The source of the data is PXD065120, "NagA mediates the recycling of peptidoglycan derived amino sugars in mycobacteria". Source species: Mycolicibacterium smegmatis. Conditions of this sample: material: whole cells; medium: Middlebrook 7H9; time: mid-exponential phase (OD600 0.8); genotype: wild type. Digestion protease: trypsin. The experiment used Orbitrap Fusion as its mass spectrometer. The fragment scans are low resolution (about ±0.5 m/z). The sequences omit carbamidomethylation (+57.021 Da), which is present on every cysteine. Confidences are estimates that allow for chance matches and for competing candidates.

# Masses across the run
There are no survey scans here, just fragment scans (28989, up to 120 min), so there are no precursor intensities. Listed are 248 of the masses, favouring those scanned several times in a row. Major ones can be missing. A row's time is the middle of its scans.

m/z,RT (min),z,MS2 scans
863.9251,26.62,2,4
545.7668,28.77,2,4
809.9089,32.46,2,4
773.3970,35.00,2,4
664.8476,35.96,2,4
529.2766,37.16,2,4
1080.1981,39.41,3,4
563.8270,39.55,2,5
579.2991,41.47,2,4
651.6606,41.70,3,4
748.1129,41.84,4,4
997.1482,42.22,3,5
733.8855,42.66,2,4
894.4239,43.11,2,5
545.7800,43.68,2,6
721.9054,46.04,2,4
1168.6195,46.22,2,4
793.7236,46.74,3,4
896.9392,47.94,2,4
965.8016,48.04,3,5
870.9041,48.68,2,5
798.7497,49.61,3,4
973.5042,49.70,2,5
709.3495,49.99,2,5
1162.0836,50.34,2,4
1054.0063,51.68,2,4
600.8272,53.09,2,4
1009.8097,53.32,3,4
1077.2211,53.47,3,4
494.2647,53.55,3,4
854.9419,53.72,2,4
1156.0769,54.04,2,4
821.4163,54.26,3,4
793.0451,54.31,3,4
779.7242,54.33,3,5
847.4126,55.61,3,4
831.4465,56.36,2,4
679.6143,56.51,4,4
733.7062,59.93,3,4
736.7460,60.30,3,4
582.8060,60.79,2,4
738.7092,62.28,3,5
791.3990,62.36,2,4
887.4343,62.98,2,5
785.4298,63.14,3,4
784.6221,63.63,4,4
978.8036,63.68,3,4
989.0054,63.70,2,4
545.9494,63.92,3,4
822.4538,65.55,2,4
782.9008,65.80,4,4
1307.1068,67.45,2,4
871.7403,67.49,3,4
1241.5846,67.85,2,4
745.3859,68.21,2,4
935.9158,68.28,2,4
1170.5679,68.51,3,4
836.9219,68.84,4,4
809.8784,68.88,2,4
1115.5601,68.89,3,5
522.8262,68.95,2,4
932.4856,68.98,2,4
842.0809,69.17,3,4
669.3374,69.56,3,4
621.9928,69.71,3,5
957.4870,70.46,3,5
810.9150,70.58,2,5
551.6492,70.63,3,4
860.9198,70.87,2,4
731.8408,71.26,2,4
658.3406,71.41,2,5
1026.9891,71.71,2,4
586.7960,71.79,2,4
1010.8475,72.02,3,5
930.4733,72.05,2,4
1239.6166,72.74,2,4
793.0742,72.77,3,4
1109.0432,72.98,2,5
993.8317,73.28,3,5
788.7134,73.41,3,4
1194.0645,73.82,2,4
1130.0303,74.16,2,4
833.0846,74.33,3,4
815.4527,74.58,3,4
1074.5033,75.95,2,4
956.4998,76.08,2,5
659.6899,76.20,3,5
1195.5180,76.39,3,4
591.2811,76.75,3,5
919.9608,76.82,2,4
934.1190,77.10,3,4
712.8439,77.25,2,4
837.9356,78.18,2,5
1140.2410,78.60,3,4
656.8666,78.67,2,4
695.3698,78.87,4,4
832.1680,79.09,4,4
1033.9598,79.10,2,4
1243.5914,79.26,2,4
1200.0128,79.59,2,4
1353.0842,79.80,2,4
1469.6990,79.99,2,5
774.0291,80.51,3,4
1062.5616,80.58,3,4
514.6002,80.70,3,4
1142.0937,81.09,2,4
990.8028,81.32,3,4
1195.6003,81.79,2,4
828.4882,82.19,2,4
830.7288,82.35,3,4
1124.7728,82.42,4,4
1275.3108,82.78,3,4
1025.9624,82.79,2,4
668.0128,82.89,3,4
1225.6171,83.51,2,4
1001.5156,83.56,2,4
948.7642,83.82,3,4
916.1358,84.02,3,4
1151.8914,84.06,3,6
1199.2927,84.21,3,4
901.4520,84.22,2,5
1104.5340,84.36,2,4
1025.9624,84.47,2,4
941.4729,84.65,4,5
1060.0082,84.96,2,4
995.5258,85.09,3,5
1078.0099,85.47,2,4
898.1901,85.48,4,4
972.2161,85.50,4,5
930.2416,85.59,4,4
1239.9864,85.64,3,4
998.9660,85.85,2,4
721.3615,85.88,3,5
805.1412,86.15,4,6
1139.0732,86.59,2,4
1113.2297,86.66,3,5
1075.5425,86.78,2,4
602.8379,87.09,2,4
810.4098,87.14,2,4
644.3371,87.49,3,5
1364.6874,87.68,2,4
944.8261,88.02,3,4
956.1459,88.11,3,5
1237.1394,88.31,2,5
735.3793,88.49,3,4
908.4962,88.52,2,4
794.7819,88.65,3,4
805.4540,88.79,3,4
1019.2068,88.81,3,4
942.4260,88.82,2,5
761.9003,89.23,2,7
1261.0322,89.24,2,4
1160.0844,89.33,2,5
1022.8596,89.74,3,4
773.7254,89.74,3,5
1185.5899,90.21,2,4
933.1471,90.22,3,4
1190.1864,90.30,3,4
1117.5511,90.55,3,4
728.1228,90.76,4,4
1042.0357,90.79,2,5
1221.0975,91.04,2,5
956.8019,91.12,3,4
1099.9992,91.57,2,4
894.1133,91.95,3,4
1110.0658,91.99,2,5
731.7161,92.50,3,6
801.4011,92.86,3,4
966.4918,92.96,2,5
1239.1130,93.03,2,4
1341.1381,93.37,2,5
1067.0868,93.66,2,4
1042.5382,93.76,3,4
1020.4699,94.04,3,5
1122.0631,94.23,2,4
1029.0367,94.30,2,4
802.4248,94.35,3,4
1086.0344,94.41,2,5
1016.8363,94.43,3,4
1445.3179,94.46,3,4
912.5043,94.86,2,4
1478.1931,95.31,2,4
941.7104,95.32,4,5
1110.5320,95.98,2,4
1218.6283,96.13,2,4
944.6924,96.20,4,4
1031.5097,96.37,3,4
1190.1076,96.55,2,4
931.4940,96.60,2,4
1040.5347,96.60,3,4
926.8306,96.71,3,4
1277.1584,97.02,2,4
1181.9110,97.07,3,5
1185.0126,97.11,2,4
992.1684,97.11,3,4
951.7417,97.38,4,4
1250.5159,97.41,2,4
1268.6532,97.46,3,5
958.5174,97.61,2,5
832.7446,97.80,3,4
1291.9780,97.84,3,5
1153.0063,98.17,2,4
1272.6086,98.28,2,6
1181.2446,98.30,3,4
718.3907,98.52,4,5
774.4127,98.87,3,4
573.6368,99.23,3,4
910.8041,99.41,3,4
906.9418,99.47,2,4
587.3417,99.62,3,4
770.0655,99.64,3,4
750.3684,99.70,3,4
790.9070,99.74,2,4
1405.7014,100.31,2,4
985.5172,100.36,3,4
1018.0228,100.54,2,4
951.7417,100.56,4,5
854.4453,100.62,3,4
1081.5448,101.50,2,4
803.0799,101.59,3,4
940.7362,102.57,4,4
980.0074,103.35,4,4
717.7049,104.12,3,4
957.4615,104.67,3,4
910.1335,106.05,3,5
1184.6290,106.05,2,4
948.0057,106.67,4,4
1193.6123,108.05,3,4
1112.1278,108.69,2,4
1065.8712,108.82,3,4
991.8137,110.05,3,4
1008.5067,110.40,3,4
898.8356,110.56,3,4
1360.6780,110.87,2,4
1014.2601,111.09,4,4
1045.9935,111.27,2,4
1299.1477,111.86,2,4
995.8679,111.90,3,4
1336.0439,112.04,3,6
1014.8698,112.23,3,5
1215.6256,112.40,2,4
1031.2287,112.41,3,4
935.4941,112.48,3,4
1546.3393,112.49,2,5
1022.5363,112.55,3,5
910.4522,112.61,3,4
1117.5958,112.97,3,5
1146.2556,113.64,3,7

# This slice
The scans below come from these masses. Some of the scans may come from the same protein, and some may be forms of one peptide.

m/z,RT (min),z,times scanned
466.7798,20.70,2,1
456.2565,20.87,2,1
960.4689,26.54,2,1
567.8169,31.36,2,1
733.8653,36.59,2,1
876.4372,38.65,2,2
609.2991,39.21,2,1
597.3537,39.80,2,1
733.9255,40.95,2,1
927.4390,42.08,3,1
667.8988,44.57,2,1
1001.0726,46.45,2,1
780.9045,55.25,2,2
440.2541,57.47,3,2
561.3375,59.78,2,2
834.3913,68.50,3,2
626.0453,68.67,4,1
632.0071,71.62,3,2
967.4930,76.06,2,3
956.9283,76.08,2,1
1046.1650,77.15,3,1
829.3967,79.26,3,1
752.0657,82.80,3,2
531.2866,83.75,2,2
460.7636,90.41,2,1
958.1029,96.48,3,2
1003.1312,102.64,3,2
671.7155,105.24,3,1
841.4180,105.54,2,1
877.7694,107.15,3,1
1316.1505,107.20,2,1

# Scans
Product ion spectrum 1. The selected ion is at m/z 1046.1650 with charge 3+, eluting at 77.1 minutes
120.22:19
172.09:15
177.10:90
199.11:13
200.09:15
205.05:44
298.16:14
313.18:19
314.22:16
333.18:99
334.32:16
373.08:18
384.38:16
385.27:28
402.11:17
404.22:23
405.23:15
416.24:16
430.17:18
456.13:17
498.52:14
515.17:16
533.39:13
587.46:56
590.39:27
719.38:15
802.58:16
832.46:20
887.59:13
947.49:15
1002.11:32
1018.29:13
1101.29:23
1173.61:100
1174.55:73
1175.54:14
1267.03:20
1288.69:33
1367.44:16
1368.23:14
Peak assignments: {"y5": 590.39, "y6": 719.38, "y7": 832.46, "y8": 947.49, "y10": 1173.61, "y10++": 587.46, "y11": 1288.69, "y18++": 1002.11, "y20++": 1101.29, "y26++": 1367.44, "b2": 205.05, "b4": 404.22, "a2": 177.10, "b3 or y3": 333.18, "imm F": 120.22, "y10 M+1": 1174.55}
Ranking:
* GFQASDGSSVVVSENAEALDPEDLEKESVK, 90%
From: ATP synthase subunit alpha (atpA, A0R202)

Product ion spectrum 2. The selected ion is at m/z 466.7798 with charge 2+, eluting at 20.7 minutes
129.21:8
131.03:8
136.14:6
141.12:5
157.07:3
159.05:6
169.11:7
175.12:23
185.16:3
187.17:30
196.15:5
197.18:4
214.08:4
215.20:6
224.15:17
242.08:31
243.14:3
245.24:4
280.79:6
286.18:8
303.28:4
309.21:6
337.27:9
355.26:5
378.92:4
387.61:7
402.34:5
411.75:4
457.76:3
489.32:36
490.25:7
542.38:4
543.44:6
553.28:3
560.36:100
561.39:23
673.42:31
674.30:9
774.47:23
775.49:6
Peak assignments: {"y1": 175.12, "y2": 303.28, "y3": 402.34, "y4": 489.32, "y4++": 245.24, "y5": 560.36, "y5++": 280.79, "y6": 673.42, "y6++": 337.27, "y7": 774.47, "b2": 159.05, "y1-H2O": 157.07, "y2-NH3": 286.18, "y5-H2O": 542.38, "b2-H2O": 141.12, "b3-H2O": 242.08, "b4-H2O": 355.26, "a2": 131.03, "parent-H2O++": 457.76, "y4 M+1": 490.25, "y5 M+1": 561.39, "y6 M+1": 674.30, "y7 M+1": 775.49}
Ranking:
* GTTIASVKR, 99%
From: ATP synthase subunit alpha (atpA, A0R202)

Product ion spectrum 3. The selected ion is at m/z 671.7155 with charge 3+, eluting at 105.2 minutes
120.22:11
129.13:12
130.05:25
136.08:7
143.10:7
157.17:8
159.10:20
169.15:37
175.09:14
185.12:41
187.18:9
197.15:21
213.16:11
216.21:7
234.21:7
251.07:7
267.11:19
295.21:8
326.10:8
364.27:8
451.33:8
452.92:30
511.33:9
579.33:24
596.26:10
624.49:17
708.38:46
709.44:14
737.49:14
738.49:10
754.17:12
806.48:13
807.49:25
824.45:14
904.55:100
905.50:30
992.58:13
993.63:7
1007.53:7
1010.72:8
Peak assignments: {"y1": 175.09, "y3": 451.33, "y5": 579.33, "y6": 708.38, "y7": 807.49, "y8": 904.55, "y8++": 452.92, "b4": 511.33, "b5": 624.49, "b6": 737.49, "b7": 824.45, "b8": 1010.72, "y1-H2O": 157.17, "b7-H2O": 806.48, "b8-H2O": 992.58, "imm Y": 136.08, "imm W": 159.10, "y6 M+1": 709.44, "y8 M+1": 905.50, "b8-H2O M+1": 993.63}
Ranking:
* FLLHLLSWVPVEAGIYR, 99%
From: Major membrane protein I (MMP-I) (MSMEI_4424, I7FQA7)

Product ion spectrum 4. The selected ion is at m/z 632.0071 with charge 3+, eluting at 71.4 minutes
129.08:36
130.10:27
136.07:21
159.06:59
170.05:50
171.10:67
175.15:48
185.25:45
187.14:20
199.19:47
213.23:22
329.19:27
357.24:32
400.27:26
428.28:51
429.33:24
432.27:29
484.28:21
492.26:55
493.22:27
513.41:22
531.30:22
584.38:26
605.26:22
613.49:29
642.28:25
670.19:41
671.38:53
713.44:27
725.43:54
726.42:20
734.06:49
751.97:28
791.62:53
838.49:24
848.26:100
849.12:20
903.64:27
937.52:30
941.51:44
Peak assignments: {"y1": 175.15, "y3": 400.27, "y6": 848.26, "b2++": 129.08, "b12++": 670.19, "b14+++": 531.30, "y12-H2O++": 713.44, "b6-H2O or b11++": 605.26, "imm Y": 136.07, "y6 M+1": 849.12}
Ranking:
* KQPPGDRLGPYERPQR, 50%
* KGAEAANAVAATLELHASLG, 20%
* none of these, 30%
The evidence is split between these peptides.
From: DUF6542 domain-containing protein (MSMEI_5086, I7FJM2), if the peptide is right

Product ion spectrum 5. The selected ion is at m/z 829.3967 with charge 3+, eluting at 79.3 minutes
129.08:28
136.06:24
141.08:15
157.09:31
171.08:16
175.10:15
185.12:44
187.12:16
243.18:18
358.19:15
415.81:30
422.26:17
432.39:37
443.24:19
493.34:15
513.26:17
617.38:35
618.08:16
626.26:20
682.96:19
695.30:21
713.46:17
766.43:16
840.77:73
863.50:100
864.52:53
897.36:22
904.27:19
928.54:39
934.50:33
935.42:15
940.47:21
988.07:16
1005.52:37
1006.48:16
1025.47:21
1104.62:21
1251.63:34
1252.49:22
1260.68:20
Peak assignments: {"y4": 422.26, "y5": 493.34, "y7": 695.30, "y8": 766.43, "y9": 863.50, "y9++": 432.39, "y10": 934.50, "y11": 1005.52, "y12": 1104.62, "b2": 185.12, "b4": 443.24, "b9": 904.27, "y1-H2O": 129.08, "b12-H2O++": 626.26, "b13-H2O++": 682.96, "a2": 157.09, "imm Y": 136.06, "y9 M+1": 864.52, "y10 M+1": 935.42, "y11 M+1": 1006.48}
Ranking:
* ALEEGGAM[+15.9949]EYTTIVAAPASDAAGFK, 90%
From: ATP synthase subunit alpha (atpA, A0R202)

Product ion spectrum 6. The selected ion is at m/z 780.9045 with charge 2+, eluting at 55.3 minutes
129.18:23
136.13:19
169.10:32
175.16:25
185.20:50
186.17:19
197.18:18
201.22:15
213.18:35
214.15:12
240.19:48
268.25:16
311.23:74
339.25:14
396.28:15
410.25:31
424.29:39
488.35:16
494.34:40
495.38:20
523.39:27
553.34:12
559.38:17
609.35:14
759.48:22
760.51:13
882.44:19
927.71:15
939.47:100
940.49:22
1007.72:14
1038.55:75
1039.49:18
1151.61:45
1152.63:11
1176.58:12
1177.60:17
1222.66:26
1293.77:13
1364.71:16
Peak assignments: {"y1": 175.16, "y4": 494.34, "y5": 609.35, "y8": 882.44, "y9": 939.47, "y10": 1038.55, "y11": 1151.61, "y12": 1222.66, "y13": 1293.77, "y14": 1364.71, "b2": 197.18, "b3": 268.25, "b4": 339.25, "b5": 410.25, "b6": 523.39, "a2": 169.10, "a3": 240.19, "a4": 311.23, "imm Y": 136.13, "y9 M+1": 940.49, "y10 M+1": 1039.49, "y11 M+1": 1152.63}
Ranking:
* VPAAALVGGSEDVGYR, 99%
From: Acyl-CoA dehydrogenase (MSMEG_2205, A0QUH1)

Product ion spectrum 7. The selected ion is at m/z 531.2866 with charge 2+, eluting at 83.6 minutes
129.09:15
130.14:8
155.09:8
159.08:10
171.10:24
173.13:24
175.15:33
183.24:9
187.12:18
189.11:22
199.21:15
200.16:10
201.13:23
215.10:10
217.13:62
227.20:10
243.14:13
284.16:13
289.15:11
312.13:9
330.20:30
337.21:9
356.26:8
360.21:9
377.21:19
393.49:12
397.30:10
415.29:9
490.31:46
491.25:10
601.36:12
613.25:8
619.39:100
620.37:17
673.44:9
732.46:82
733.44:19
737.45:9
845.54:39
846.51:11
Peak assignments: {"y1": 175.15, "y3": 377.21, "y4": 490.31, "y5": 619.39, "y6": 732.46, "y7": 845.54, "b2": 217.13, "b3": 330.20, "y2-NH3": 289.15, "y3-NH3": 360.21, "y5-H2O": 601.36, "b3-H2O": 312.13, "a2": 189.11, "a4": 415.29, "y4 M+1": 491.25, "y5 M+1": 620.37, "y6 M+1": 733.44, "y7 M+1": 846.51}
Ranking:
* TDLLELAMR, 99%
From: Xylulose kinase (xylB, I7G1I7)

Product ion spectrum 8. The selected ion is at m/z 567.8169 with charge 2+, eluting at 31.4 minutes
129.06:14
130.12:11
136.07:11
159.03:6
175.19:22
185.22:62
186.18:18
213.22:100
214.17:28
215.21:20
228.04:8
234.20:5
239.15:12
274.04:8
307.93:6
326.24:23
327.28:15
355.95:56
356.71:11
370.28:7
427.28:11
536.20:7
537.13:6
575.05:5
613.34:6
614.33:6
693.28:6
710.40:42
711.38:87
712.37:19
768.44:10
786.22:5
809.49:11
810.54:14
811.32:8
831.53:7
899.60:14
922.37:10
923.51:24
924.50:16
Peak assignments: {"y1": 175.19, "y3": 427.28, "y5": 613.34, "y6": 710.40, "y6++": 355.95, "y7": 809.49, "b2": 213.22, "b3": 326.24, "y6-NH3": 693.28, "a2": 185.22}
Ranking:
* LVIVPGEHDR, 99%
From: Biphenyl-2,3-diol 1,2-dioxygenase (MSMEG_6036, A0R522)

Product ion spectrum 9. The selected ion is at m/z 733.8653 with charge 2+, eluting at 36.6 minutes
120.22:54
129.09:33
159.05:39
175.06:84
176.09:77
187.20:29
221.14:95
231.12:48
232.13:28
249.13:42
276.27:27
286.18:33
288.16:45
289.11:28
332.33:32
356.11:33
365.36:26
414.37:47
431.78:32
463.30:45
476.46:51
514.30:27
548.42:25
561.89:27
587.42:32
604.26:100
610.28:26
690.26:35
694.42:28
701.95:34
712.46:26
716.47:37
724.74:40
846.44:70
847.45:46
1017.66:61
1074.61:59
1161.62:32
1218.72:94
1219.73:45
Peak assignments: {"y1": 175.06, "y2": 276.27, "y4": 476.46, "y5": 604.26, "y7": 846.44, "y9": 1017.66, "y10": 1074.61, "y11": 1161.62, "y12": 1218.72, "y12++": 610.28, "b2": 249.13, "b2-H2O": 231.12, "b3-H2O": 288.16, "a2": 221.14, "a4": 365.36, "parent-H2O++": 724.74, "y7 M+1": 847.45, "y12 M+1": 1219.73}
Ranking:
* FTGSGGNLEQTVTR, 99%
From: Ribonuclease E (rne, A0R152)

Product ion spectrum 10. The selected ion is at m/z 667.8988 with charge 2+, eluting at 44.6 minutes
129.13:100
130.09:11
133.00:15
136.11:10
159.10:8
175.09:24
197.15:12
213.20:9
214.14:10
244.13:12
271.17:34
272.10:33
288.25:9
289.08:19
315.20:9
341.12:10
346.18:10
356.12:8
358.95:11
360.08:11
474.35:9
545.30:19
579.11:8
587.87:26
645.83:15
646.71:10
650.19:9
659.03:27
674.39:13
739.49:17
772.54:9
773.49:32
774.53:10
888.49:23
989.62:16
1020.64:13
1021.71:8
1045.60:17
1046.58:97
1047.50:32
Peak assignments: {"y1": 175.09, "y7": 739.49, "y10": 1020.64, "b2": 214.14, "b3": 315.20, "b2-NH3": 197.15, "b6-NH3": 579.11, "b10-NH3": 989.62, "b11-H2O": 1045.60, "b11-NH3": 1046.58, "parent-H2O++": 659.03, "y10 M+1": 1021.71, "b11-NH3 M+1": 1047.50}
Ranking:
* GRTPALPTVLGPR, 90%
From: Xylulose kinase (xylB, I7G1I7)

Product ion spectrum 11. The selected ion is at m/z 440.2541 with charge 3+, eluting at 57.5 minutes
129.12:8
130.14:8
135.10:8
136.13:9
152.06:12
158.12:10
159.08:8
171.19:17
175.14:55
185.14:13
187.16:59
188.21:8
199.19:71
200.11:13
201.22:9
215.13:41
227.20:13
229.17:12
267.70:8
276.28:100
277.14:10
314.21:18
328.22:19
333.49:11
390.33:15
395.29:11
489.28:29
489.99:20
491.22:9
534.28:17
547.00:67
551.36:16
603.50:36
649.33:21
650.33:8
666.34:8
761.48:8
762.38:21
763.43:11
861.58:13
Peak assignments: {"y1": 175.14, "y4": 551.36, "y4++": 276.28, "y5": 666.34, "y5++": 333.49, "y6++": 390.33, "y8++": 489.28, "y9++": 547.00, "y10++": 603.50, "b2": 227.20, "y1-NH3": 158.12, "y4-NH3": 534.28, "y5-NH3": 649.33, "y6-H2O": 761.48, "a2": 199.19, "a3 or y2-NH3": 314.21, "imm Y": 136.13, "y5-NH3 M+1": 650.33}
Ranking:
* LLDVVIDGYRR, 99%
From: Nucleotide-binding protein MSMEG_3079/MSMEI_3001 (MSMEG_3079, A0QWV7)

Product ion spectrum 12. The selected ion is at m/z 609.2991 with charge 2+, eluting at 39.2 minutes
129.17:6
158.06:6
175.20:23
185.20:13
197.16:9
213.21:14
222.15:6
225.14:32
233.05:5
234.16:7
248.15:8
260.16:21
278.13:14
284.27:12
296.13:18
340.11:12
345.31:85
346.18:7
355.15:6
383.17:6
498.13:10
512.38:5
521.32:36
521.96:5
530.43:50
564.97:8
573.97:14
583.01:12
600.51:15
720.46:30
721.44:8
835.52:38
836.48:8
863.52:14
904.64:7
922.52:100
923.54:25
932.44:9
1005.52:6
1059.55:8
Peak assignments: {"y1": 175.20, "y3": 345.31, "y6": 720.46, "y7": 835.52, "y8": 922.52, "y9": 1059.55, "y9++": 530.43, "y10++": 573.97, "b3": 296.13, "b4": 383.17, "b5": 498.13, "y1-NH3": 158.06, "y8-H2O": 904.64, "y9-H2O++": 521.32, "y10-H2O++": 564.97, "b3-H2O": 278.13, "a4": 355.15, "parent-H2O++": 600.51, "y6 M+1": 721.44, "y7 M+1": 836.48, "y8 M+1": 923.54}
Ranking:
* ASHSDIFDGIR, 99%
From: ATP synthase subunit alpha (atpA, A0R202)

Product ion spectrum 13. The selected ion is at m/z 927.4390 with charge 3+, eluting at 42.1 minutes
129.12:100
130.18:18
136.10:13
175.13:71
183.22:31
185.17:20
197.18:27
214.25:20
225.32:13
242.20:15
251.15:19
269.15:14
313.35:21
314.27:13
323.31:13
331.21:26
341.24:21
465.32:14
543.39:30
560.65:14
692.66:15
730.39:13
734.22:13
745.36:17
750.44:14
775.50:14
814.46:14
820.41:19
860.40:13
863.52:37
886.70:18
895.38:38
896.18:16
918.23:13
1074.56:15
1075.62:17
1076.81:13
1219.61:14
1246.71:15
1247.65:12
Peak assignments: {"y1": 175.13, "y2": 331.21, "y16++": 860.40, "y17++": 918.23, "b18++": 895.38, "y2-H2O": 313.35, "a12": 1219.61, "imm Y": 136.10}
Ranking:
* GDDGAFVVNADWTQAPSGAGYALADRR, 60%
* none of these, 40%
From: Conserved hypothetical alanine and leucine rich protein (MSMEI_2942, I7G876), if the peptide is right

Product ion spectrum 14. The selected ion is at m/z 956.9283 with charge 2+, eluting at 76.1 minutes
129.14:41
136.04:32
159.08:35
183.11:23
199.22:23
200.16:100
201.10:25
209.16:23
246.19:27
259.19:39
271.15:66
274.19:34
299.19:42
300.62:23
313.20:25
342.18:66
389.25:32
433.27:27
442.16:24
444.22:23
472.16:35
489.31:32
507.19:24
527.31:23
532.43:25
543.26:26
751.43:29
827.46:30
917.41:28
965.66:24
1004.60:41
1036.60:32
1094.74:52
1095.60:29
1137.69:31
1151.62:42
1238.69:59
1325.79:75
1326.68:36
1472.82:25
Peak assignments: {"y2": 274.19, "y3": 389.25, "y6": 751.43, "y8": 965.66, "y9": 1036.60, "y10": 1137.69, "b4-H2O": 444.22, "imm W": 159.08}
Ranking:
* M[+15.9949]GQEGAWTADVNFTDVR, 90%
From: Acyl-CoA dehydrogenase (MSMEG_2205, A0QUH1)

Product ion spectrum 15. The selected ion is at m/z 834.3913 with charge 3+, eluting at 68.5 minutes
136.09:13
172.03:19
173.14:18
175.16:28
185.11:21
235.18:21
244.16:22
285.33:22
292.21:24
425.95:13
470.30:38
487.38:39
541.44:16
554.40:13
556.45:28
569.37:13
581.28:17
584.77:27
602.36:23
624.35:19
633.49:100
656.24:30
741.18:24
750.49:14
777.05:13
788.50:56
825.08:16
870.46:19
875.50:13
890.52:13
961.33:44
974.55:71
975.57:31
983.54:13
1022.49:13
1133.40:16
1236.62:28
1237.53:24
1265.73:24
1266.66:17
Peak assignments: {"y1": 175.16, "y4": 487.38, "y4++": 244.16, "y5": 602.36, "y6": 788.50, "y7": 974.55, "y8++": 556.45, "y9++": 584.77, "y10": 1265.73, "y10++": 633.49, "y17++": 961.33, "b6": 581.28, "b11": 1022.49, "b13": 1236.62, "y4-NH3": 470.30, "y7 M+1": 975.57, "b13 M+1": 1237.53, "y10 M+1": 1266.66}
Ranking:
* TASSPHPGGTEVDPGHWWDALQR, 99%
From: Xylulose kinase (xylB, I7G1I7)

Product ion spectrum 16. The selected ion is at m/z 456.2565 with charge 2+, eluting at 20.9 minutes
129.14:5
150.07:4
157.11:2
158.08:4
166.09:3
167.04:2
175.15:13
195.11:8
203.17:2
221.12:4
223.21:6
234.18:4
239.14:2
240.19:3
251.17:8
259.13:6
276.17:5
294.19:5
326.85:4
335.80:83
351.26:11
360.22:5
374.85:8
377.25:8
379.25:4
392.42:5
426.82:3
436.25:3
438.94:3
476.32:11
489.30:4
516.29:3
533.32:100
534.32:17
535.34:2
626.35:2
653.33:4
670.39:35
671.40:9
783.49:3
Peak assignments: {"y1": 175.15, "y2": 276.17, "y3": 377.25, "y4": 476.32, "y5": 533.32, "y6": 670.39, "y6++": 335.80, "y7": 783.49, "y7++": 392.42, "b2": 129.14, "b4": 379.25, "b5": 436.25, "b6": 535.34, "y1-H2O": 157.11, "y1-NH3": 158.08, "y2-NH3": 259.13, "y3-NH3": 360.22, "y5-NH3": 516.29, "y6-NH3": 653.33, "a4": 351.26, "y5 M+1": 534.32, "y6 M+1": 671.40}
Ranking:
* GALHGVTTR, 99%
From: Xylulose kinase (xylB, I7G1I7)

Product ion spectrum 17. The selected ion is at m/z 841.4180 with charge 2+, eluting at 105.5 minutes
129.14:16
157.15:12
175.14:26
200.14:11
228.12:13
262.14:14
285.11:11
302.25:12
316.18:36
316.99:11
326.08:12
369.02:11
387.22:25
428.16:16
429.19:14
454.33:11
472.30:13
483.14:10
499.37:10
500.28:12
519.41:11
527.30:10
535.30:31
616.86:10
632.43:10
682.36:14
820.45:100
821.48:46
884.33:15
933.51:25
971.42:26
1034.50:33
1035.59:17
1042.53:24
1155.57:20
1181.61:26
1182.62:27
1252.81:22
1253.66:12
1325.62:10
Peak assignments: {"y2": 262.14, "y4": 535.30, "y5": 682.36, "y7": 884.33, "y8": 971.42, "y9": 1042.53, "y10": 1155.57, "y12": 1325.62, "b3": 228.12, "b6": 527.30, "a3": 200.14, "a6": 499.37, "b2 or y1-H2O": 129.14}
Ranking:
* AGVEGLLASMAFCIDK, 99%
From: Xylulose kinase (xylB, I7G1I7)

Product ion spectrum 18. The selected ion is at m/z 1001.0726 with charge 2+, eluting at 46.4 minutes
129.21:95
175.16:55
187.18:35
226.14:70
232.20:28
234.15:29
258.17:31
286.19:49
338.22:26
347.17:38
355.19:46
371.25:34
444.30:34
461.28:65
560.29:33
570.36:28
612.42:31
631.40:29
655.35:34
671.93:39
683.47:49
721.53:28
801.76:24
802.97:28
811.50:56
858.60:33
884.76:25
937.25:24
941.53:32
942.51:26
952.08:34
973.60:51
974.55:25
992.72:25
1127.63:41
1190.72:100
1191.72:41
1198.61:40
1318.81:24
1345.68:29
Peak assignments: {"y2": 234.15, "y4": 461.28, "y5": 560.29, "y11": 1190.72, "y12": 1318.81, "y17++": 937.25, "b3": 371.25, "b5": 570.36, "b6": 683.47, "b7": 811.50, "b12++": 671.93, "b13++": 721.53, "b16++": 884.76, "y1-H2O": 129.21, "y4-NH3": 444.30, "y11 M+1": 1191.72}
Ranking:
* KIEQALKPGDYVVVQVSK, 99%
From: Ribonuclease E (rne, A0R152)

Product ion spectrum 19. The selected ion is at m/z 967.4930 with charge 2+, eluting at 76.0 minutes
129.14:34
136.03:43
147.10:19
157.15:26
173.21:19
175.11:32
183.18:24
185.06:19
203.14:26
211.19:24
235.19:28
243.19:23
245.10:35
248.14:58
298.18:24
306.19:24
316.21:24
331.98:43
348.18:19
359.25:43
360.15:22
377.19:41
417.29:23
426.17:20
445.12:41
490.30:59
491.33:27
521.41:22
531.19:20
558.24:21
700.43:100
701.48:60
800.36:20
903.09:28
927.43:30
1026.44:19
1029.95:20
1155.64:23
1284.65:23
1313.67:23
Peak assignments: {"y1": 147.10, "y2": 248.14, "y3": 377.19, "y4": 490.30, "y6": 700.43, "b3": 316.21, "b4": 445.12, "b5": 558.24, "y1-H2O": 129.14, "b2-H2O": 183.18, "b3-H2O": 298.18, "b14-H2O": 1313.67, "a2": 173.21, "a4": 417.29, "y4 M+1": 491.33, "y6 M+1": 701.48}
Ranking:
* LSDELGGGSM[+15.9949]TGLPIIETK, 90%
From: ATP synthase subunit alpha (atpA, A0R202)

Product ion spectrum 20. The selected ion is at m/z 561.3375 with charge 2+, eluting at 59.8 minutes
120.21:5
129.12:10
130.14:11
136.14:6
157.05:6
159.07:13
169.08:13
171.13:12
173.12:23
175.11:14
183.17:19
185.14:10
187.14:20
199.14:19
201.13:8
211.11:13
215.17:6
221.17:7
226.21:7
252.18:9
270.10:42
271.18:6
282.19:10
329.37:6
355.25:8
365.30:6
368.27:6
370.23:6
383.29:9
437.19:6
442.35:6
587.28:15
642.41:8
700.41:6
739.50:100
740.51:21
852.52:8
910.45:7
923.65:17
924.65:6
Peak assignments: {"y1": 175.11, "y3": 329.37, "y4": 442.35, "y6": 642.41, "y7": 739.50, "y7++": 370.23, "y8": 852.52, "y9": 923.65, "b2": 199.14, "b3": 270.10, "b4": 383.29, "y1-H2O": 157.05, "b3-H2O": 252.18, "b4-H2O": 365.30, "a2": 171.13, "a4": 355.25, "y7 M+1": 740.51, "y9 M+1": 924.65}
Ranking:
* TPALPTVLGPR, 99%
From: Xylulose kinase (xylB, I7G1I7)

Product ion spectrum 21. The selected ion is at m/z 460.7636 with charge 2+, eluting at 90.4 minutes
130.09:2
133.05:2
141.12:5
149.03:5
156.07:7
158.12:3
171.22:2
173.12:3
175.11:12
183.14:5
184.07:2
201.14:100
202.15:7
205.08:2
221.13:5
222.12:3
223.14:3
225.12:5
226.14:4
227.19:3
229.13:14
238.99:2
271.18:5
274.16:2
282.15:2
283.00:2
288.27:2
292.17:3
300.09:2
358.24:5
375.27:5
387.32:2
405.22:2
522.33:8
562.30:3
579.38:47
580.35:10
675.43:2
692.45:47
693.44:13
Peak assignments: {"y1": 175.11, "y2": 288.27, "y3": 375.27, "y4": 522.33, "y5": 579.38, "y6": 692.45, "b2": 229.13, "y1-NH3": 158.12, "y2-NH3": 271.18, "y3-NH3": 358.24, "y5-NH3": 562.30, "y6-NH3": 675.43, "a2": 201.14, "y5 M+1": 580.35, "y6 M+1": 693.44}
Ranking:
* DILGFSLR, 99%
From: Biphenyl-2,3-diol 1,2-dioxygenase (MSMEG_6036, A0R522)

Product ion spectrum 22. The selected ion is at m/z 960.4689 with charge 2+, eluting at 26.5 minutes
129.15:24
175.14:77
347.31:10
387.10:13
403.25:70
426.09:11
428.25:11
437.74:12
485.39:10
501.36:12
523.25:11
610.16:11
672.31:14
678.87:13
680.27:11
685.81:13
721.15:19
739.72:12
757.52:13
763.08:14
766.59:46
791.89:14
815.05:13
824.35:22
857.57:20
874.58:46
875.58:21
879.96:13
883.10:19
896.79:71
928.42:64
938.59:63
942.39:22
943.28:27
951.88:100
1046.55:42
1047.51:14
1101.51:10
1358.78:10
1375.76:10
Peak assignments: {"y1": 175.14, "y3": 403.25, "y7": 874.58, "y11": 1375.76, "y13++": 766.59, "b10": 1046.55, "y4-NH3": 501.36, "y7-NH3": 857.57, "y9-NH3": 1101.51, "y11-NH3": 1358.78, "y13-H2O++": 757.52, "b5-H2O": 428.25, "parent-H2O++": 951.88, "y7 M+1": 875.58, "b10 M+1": 1047.51}
Ranking:
* TASEGVKEEDIRSDVER, 90%
From: Ribonuclease E (rne, A0R152)

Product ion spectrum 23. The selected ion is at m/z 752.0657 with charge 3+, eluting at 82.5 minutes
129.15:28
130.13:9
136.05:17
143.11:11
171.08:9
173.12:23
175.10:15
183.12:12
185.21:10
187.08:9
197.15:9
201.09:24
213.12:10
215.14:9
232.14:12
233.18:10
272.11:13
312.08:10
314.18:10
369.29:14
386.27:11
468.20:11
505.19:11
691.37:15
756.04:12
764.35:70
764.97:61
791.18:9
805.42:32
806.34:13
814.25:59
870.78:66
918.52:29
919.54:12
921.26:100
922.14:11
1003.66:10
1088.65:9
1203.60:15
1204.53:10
Peak assignments: {"y1": 175.10, "y2": 272.11, "y13++": 764.35, "y14++": 814.25, "y15++": 870.78, "y16++": 921.26, "b2": 129.15, "y14-NH3++ or y14-H2O++": 805.42, "imm Y": 136.05}
Ranking:
* GADGLTLVPYLEGERSPNLPR, 90%
From: Xylulose kinase (xylB, I7G1I7)

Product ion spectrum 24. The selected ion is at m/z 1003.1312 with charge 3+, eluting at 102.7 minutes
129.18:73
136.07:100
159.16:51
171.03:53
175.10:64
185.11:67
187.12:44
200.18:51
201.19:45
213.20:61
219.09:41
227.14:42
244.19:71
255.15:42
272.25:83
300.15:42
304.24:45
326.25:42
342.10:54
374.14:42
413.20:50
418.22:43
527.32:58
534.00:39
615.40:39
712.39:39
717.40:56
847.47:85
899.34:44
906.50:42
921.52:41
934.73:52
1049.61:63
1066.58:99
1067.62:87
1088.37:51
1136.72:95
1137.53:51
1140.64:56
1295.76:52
Peak assignments: {"y1": 175.10, "y3": 418.22, "y5": 717.40, "y8": 1066.58, "y8++": 534.00, "y16++": 934.73, "b2": 300.15, "b20++": 1088.37, "b23++": 1295.76, "a2": 272.25, "imm W": 159.16}
Ranking:
* WLADNEPENADATAAVCLPHDWLGWR, 90%
From: Xylulose kinase (xylB, I7G1I7)

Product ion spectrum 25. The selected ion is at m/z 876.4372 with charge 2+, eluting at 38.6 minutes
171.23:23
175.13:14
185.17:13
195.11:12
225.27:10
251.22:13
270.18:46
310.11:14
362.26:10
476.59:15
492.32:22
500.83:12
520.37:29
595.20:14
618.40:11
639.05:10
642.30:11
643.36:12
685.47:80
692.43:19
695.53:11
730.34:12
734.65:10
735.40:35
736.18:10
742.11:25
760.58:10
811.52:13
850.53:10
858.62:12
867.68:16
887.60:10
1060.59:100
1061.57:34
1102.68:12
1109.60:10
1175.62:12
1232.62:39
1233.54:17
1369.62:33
Peak assignments: {"y1": 175.13, "y8": 735.40, "y9": 850.53, "y11": 1060.59, "y13": 1232.62, "y14": 1369.62, "y14++": 685.47, "y15++": 742.11, "b2": 171.23, "b3": 270.18, "b5": 520.37, "b7": 692.43, "a5": 492.32, "y12 or b12": 1175.62, "parent-H2O++": 867.68, "y11 M+1": 1061.57, "y13 M+1": 1233.54}
Ranking:
* GIVLHGDPIDSASSNGGR, 99%
From: Ribonuclease E (rne, A0R152)

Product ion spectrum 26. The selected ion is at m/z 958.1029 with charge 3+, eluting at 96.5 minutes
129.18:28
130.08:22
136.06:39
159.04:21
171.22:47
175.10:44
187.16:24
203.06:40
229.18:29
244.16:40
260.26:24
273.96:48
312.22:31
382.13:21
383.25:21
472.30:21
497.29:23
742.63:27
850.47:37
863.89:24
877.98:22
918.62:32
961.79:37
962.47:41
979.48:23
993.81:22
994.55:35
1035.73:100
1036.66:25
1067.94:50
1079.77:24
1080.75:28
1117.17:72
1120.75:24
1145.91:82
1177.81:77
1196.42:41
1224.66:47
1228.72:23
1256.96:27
Peak assignments: {"y1": 175.10, "y12++": 742.63, "y14++": 850.47, "y17++": 993.81, "y18++": 1067.94, "y20++": 1177.81, "y22++": 1256.96, "b2": 203.06, "b3": 273.96, "b6++": 260.26, "imm Y": 136.06}
Ranking:
* SDASGTGYFSAETDSYRTDLLELAM[+15.9949]R, 90%
From: Xylulose kinase (xylB, I7G1I7)

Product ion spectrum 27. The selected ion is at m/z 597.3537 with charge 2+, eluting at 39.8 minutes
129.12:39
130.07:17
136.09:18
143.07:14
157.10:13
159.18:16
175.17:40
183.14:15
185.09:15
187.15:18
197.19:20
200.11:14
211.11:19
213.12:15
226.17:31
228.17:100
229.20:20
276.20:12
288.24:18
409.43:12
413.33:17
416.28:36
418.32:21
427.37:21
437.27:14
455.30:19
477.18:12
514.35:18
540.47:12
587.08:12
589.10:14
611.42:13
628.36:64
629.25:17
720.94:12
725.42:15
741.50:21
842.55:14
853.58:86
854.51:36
Peak assignments: {"y3": 416.28, "y5": 628.36, "y7": 853.58, "y7++": 427.37, "b2": 228.17, "y1-H2O": 129.12, "y4-NH3": 514.35, "y5-NH3": 611.42, "b2-NH3": 211.11, "a2": 200.11, "y5 M+1": 629.25, "y7 M+1": 854.51}
Ranking:
* LNIPQPDLRK, 99%
From: ESX-1 secretion-associated protein EspG1 (espG1, A0QNI7)

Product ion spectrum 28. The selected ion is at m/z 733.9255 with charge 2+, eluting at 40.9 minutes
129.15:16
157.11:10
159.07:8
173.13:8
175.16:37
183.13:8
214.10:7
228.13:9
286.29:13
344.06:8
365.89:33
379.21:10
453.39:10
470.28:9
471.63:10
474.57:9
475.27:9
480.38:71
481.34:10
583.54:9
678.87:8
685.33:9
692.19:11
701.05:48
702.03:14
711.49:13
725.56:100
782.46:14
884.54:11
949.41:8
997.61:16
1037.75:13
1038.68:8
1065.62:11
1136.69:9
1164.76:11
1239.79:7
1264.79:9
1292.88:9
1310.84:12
Peak assignments: {"y1": 175.16, "y6": 685.33, "y7++": 379.21, "y8": 884.54, "y9": 997.61, "y11": 1239.79, "y12": 1310.84, "b2": 228.13, "b4": 470.28, "b5": 583.54, "b6": 711.49, "b7": 782.46, "b10": 1065.62, "b11": 1164.76, "b12": 1292.88, "y1-H2O": 157.11, "y2-NH3": 286.29, "b4-NH3": 453.39, "a1": 129.15, "a11": 1136.69, "a12": 1264.79}
Ranking:
* RALELQAPSVVQR, 99%
From: ATP synthase subunit alpha (atpA, A0R202)

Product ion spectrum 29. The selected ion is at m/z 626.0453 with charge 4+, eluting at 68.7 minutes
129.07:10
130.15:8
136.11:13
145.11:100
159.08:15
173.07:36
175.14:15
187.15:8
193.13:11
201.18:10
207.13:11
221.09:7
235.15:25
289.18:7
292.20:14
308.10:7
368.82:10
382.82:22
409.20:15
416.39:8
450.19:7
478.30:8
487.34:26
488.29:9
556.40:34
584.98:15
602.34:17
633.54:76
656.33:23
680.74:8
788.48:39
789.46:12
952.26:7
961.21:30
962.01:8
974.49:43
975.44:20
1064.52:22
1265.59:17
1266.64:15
Same neutral mass as scan 15, at another charge and at about the same time. Recurring here: that scan's y5, y6, y7, y8++, y9++, y10, y10++ and y17++.
Peak assignments: {"y1": 175.14, "y3": 416.39, "y4": 487.34, "y5": 602.34, "y6": 788.48, "y7": 974.49, "y8++": 556.40, "y9++": 584.98, "y10": 1265.59, "y10++": 633.54, "y17++": 961.21, "b2": 173.07, "a2": 145.11, "imm W": 159.08, "y4 M+1": 488.29, "y6 M+1": 789.46, "y7 M+1": 975.44, "y10 M+1": 1266.64}
Ranking:
* TASSPHPGGTEVDPGHWWDALQR, 99%
From: Xylulose kinase (xylB, I7G1I7)

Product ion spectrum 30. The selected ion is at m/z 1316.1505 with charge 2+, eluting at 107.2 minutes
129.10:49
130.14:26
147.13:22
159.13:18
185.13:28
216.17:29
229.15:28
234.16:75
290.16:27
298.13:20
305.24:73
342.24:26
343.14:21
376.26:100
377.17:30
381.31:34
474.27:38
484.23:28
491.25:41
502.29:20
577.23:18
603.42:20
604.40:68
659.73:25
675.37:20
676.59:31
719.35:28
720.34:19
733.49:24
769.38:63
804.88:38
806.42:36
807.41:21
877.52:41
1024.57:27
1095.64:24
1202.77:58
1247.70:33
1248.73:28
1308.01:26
Peak assignments: {"y1": 147.13, "y2": 234.16, "y3": 305.24, "y4": 376.26, "y5": 491.25, "y6": 604.40, "y7": 719.35, "y8": 806.42, "y9": 877.52, "y10": 1024.57, "y11": 1095.64, "b2": 229.15, "b3": 342.24, "b6": 720.34, "b10": 1247.70, "b12++": 733.49, "b13++": 769.38, "y1-H2O": 129.10, "y2-H2O": 216.17, "y5-NH3": 474.27, "parent-NH3++": 1308.01, "y4 M+1": 377.17, "y8 M+1": 807.41, "b10 M+1": 1248.73}
Ranking:
* LDLSQYRELEAFAAFASDLDAASK, 99%
From: ATP synthase subunit alpha (atpA, A0R202)

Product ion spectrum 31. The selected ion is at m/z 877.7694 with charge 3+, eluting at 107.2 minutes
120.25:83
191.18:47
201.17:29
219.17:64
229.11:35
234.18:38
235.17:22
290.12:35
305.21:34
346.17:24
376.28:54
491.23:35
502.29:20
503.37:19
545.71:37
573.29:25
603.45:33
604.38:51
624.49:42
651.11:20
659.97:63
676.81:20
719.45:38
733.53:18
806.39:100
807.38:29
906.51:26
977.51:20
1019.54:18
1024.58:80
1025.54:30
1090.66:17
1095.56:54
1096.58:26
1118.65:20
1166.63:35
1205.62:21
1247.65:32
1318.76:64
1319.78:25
The same neutral mass as scan 30, at another charge and at about the same time. Shared peaks include scan 30's y3, y4, y5, y6, y7, y8, y10 and y11.
Peak assignments: {"y2": 234.18, "y3": 305.21, "y4": 376.28, "y5": 491.23, "y6": 604.38, "y7": 719.45, "y8": 806.39, "y10": 1024.58, "y11": 1095.56, "y12": 1166.63, "b2": 229.11, "b9": 1118.65, "b10": 1247.65, "b10++": 624.49, "b11": 1318.76, "b11++": 659.97, "b12++": 733.53, "a2": 201.17, "a8": 977.51, "a9": 1090.66, "imm F": 120.25, "y8 M+1": 807.38, "y10 M+1": 1025.54, "y11 M+1": 1096.58, "b11 M+1": 1319.78}
Ranking:
* LDLSQYRELEAFAAFASDLDAASK, 99%
From: ATP synthase subunit alpha (atpA, A0R202)

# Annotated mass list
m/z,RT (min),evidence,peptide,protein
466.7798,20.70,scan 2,GTTIASVKR,atpA
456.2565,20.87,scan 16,GALHGVTTR,xylB
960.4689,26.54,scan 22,TASEGVKEEDIRSDVER,rne
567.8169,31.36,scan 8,LVIVPGEHDR,"Biphenyl-2,3-diol 1,2-dioxygenase (A0R522)"
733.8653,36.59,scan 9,FTGSGGNLEQTVTR,rne
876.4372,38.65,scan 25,GIVLHGDPIDSASSNGGR,rne
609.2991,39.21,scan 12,ASHSDIFDGIR,atpA
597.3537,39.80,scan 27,LNIPQPDLRK,espG1
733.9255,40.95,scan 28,RALELQAPSVVQR,atpA
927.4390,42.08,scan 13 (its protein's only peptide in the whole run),GDDGAFVVNADWTQAPSGAGYALADRR (uncertain),"Conserved hypothetical alanine and leucine rich protein (I7G876), if the peptide is right (rests on one peptide)"
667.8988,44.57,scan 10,GRTPALPTVLGPR,xylB
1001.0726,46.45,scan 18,KIEQALKPGDYVVVQVSK,rne
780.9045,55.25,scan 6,VPAAALVGGSEDVGYR,Acyl-CoA dehydrogenase (A0QUH1)
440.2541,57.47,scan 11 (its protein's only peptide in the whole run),LLDVVIDGYRR,MSMEG_3079 (rests on one peptide)
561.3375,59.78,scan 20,TPALPTVLGPR,xylB
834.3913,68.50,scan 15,TASSPHPGGTEVDPGHWWDALQR,xylB
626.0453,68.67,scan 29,TASSPHPGGTEVDPGHWWDALQR,xylB
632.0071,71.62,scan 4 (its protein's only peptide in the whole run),KQPPGDRLGPYERPQR (uncertain),"DUF6542 domain-containing protein (I7FJM2), if the peptide is right (rests on one peptide)"
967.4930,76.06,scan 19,LSDELGGGSM[+15.9949]TGLPIIETK,atpA
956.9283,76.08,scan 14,M[+15.9949]GQEGAWTADVNFTDVR,Acyl-CoA dehydrogenase (A0QUH1)
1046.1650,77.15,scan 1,GFQASDGSSVVVSENAEALDPEDLEKESVK,atpA
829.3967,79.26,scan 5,ALEEGGAM[+15.9949]EYTTIVAAPASDAAGFK,atpA
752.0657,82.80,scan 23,GADGLTLVPYLEGERSPNLPR,xylB
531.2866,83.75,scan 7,TDLLELAMR,xylB
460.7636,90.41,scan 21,DILGFSLR,"Biphenyl-2,3-diol 1,2-dioxygenase (A0R522)"
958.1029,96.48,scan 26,SDASGTGYFSAETDSYRTDLLELAM[+15.9949]R,xylB
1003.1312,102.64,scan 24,WLADNEPENADATAAVCLPHDWLGWR,xylB
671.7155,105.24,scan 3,FLLHLLSWVPVEAGIYR,Major membrane protein I (MMP-I) (I7FQA7)
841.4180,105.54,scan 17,AGVEGLLASMAFCIDK,xylB
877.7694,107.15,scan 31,LDLSQYRELEAFAAFASDLDAASK,atpA
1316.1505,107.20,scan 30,LDLSQYRELEAFAAFASDLDAASK,atpA

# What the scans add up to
- Scans 1, 2, 5, 12, 19, 28, 30 and 31: 7 peptides of ATP synthase subunit alpha (atpA, A0R202). These scans cover residues 130-142, 213-246, 315-333, 395-418, 477-487 and 510-539 of its 548 residues.
- Scans 6 and 14: 2 peptides of Acyl-CoA dehydrogenase (MSMEG_2205, A0QUH1). These scans cover residues 213-245 of its 397 residues.
- Scans 7, 10, 15, 16, 17, 20, 23, 24, 26 and 29: 9 peptides of Xylulose kinase (xylB, I7G1I7). These scans cover residues 29-51, 131-156, 171-209, 314-334, 337-345 and 355-370 of its 465 residues.
- Scans 8 and 21: 2 peptides of Biphenyl-2,3-diol 1,2-dioxygenase (MSMEG_6036, A0R522). These scans cover residues 51-60 and 162-169 of its 299 residues.
- Scans 9, 18, 22 and 25: 4 peptides of Ribonuclease E (rne, A0R152). These scans cover residues 474-491, 553-569, 700-713 and 803-820 of its 1037 residues.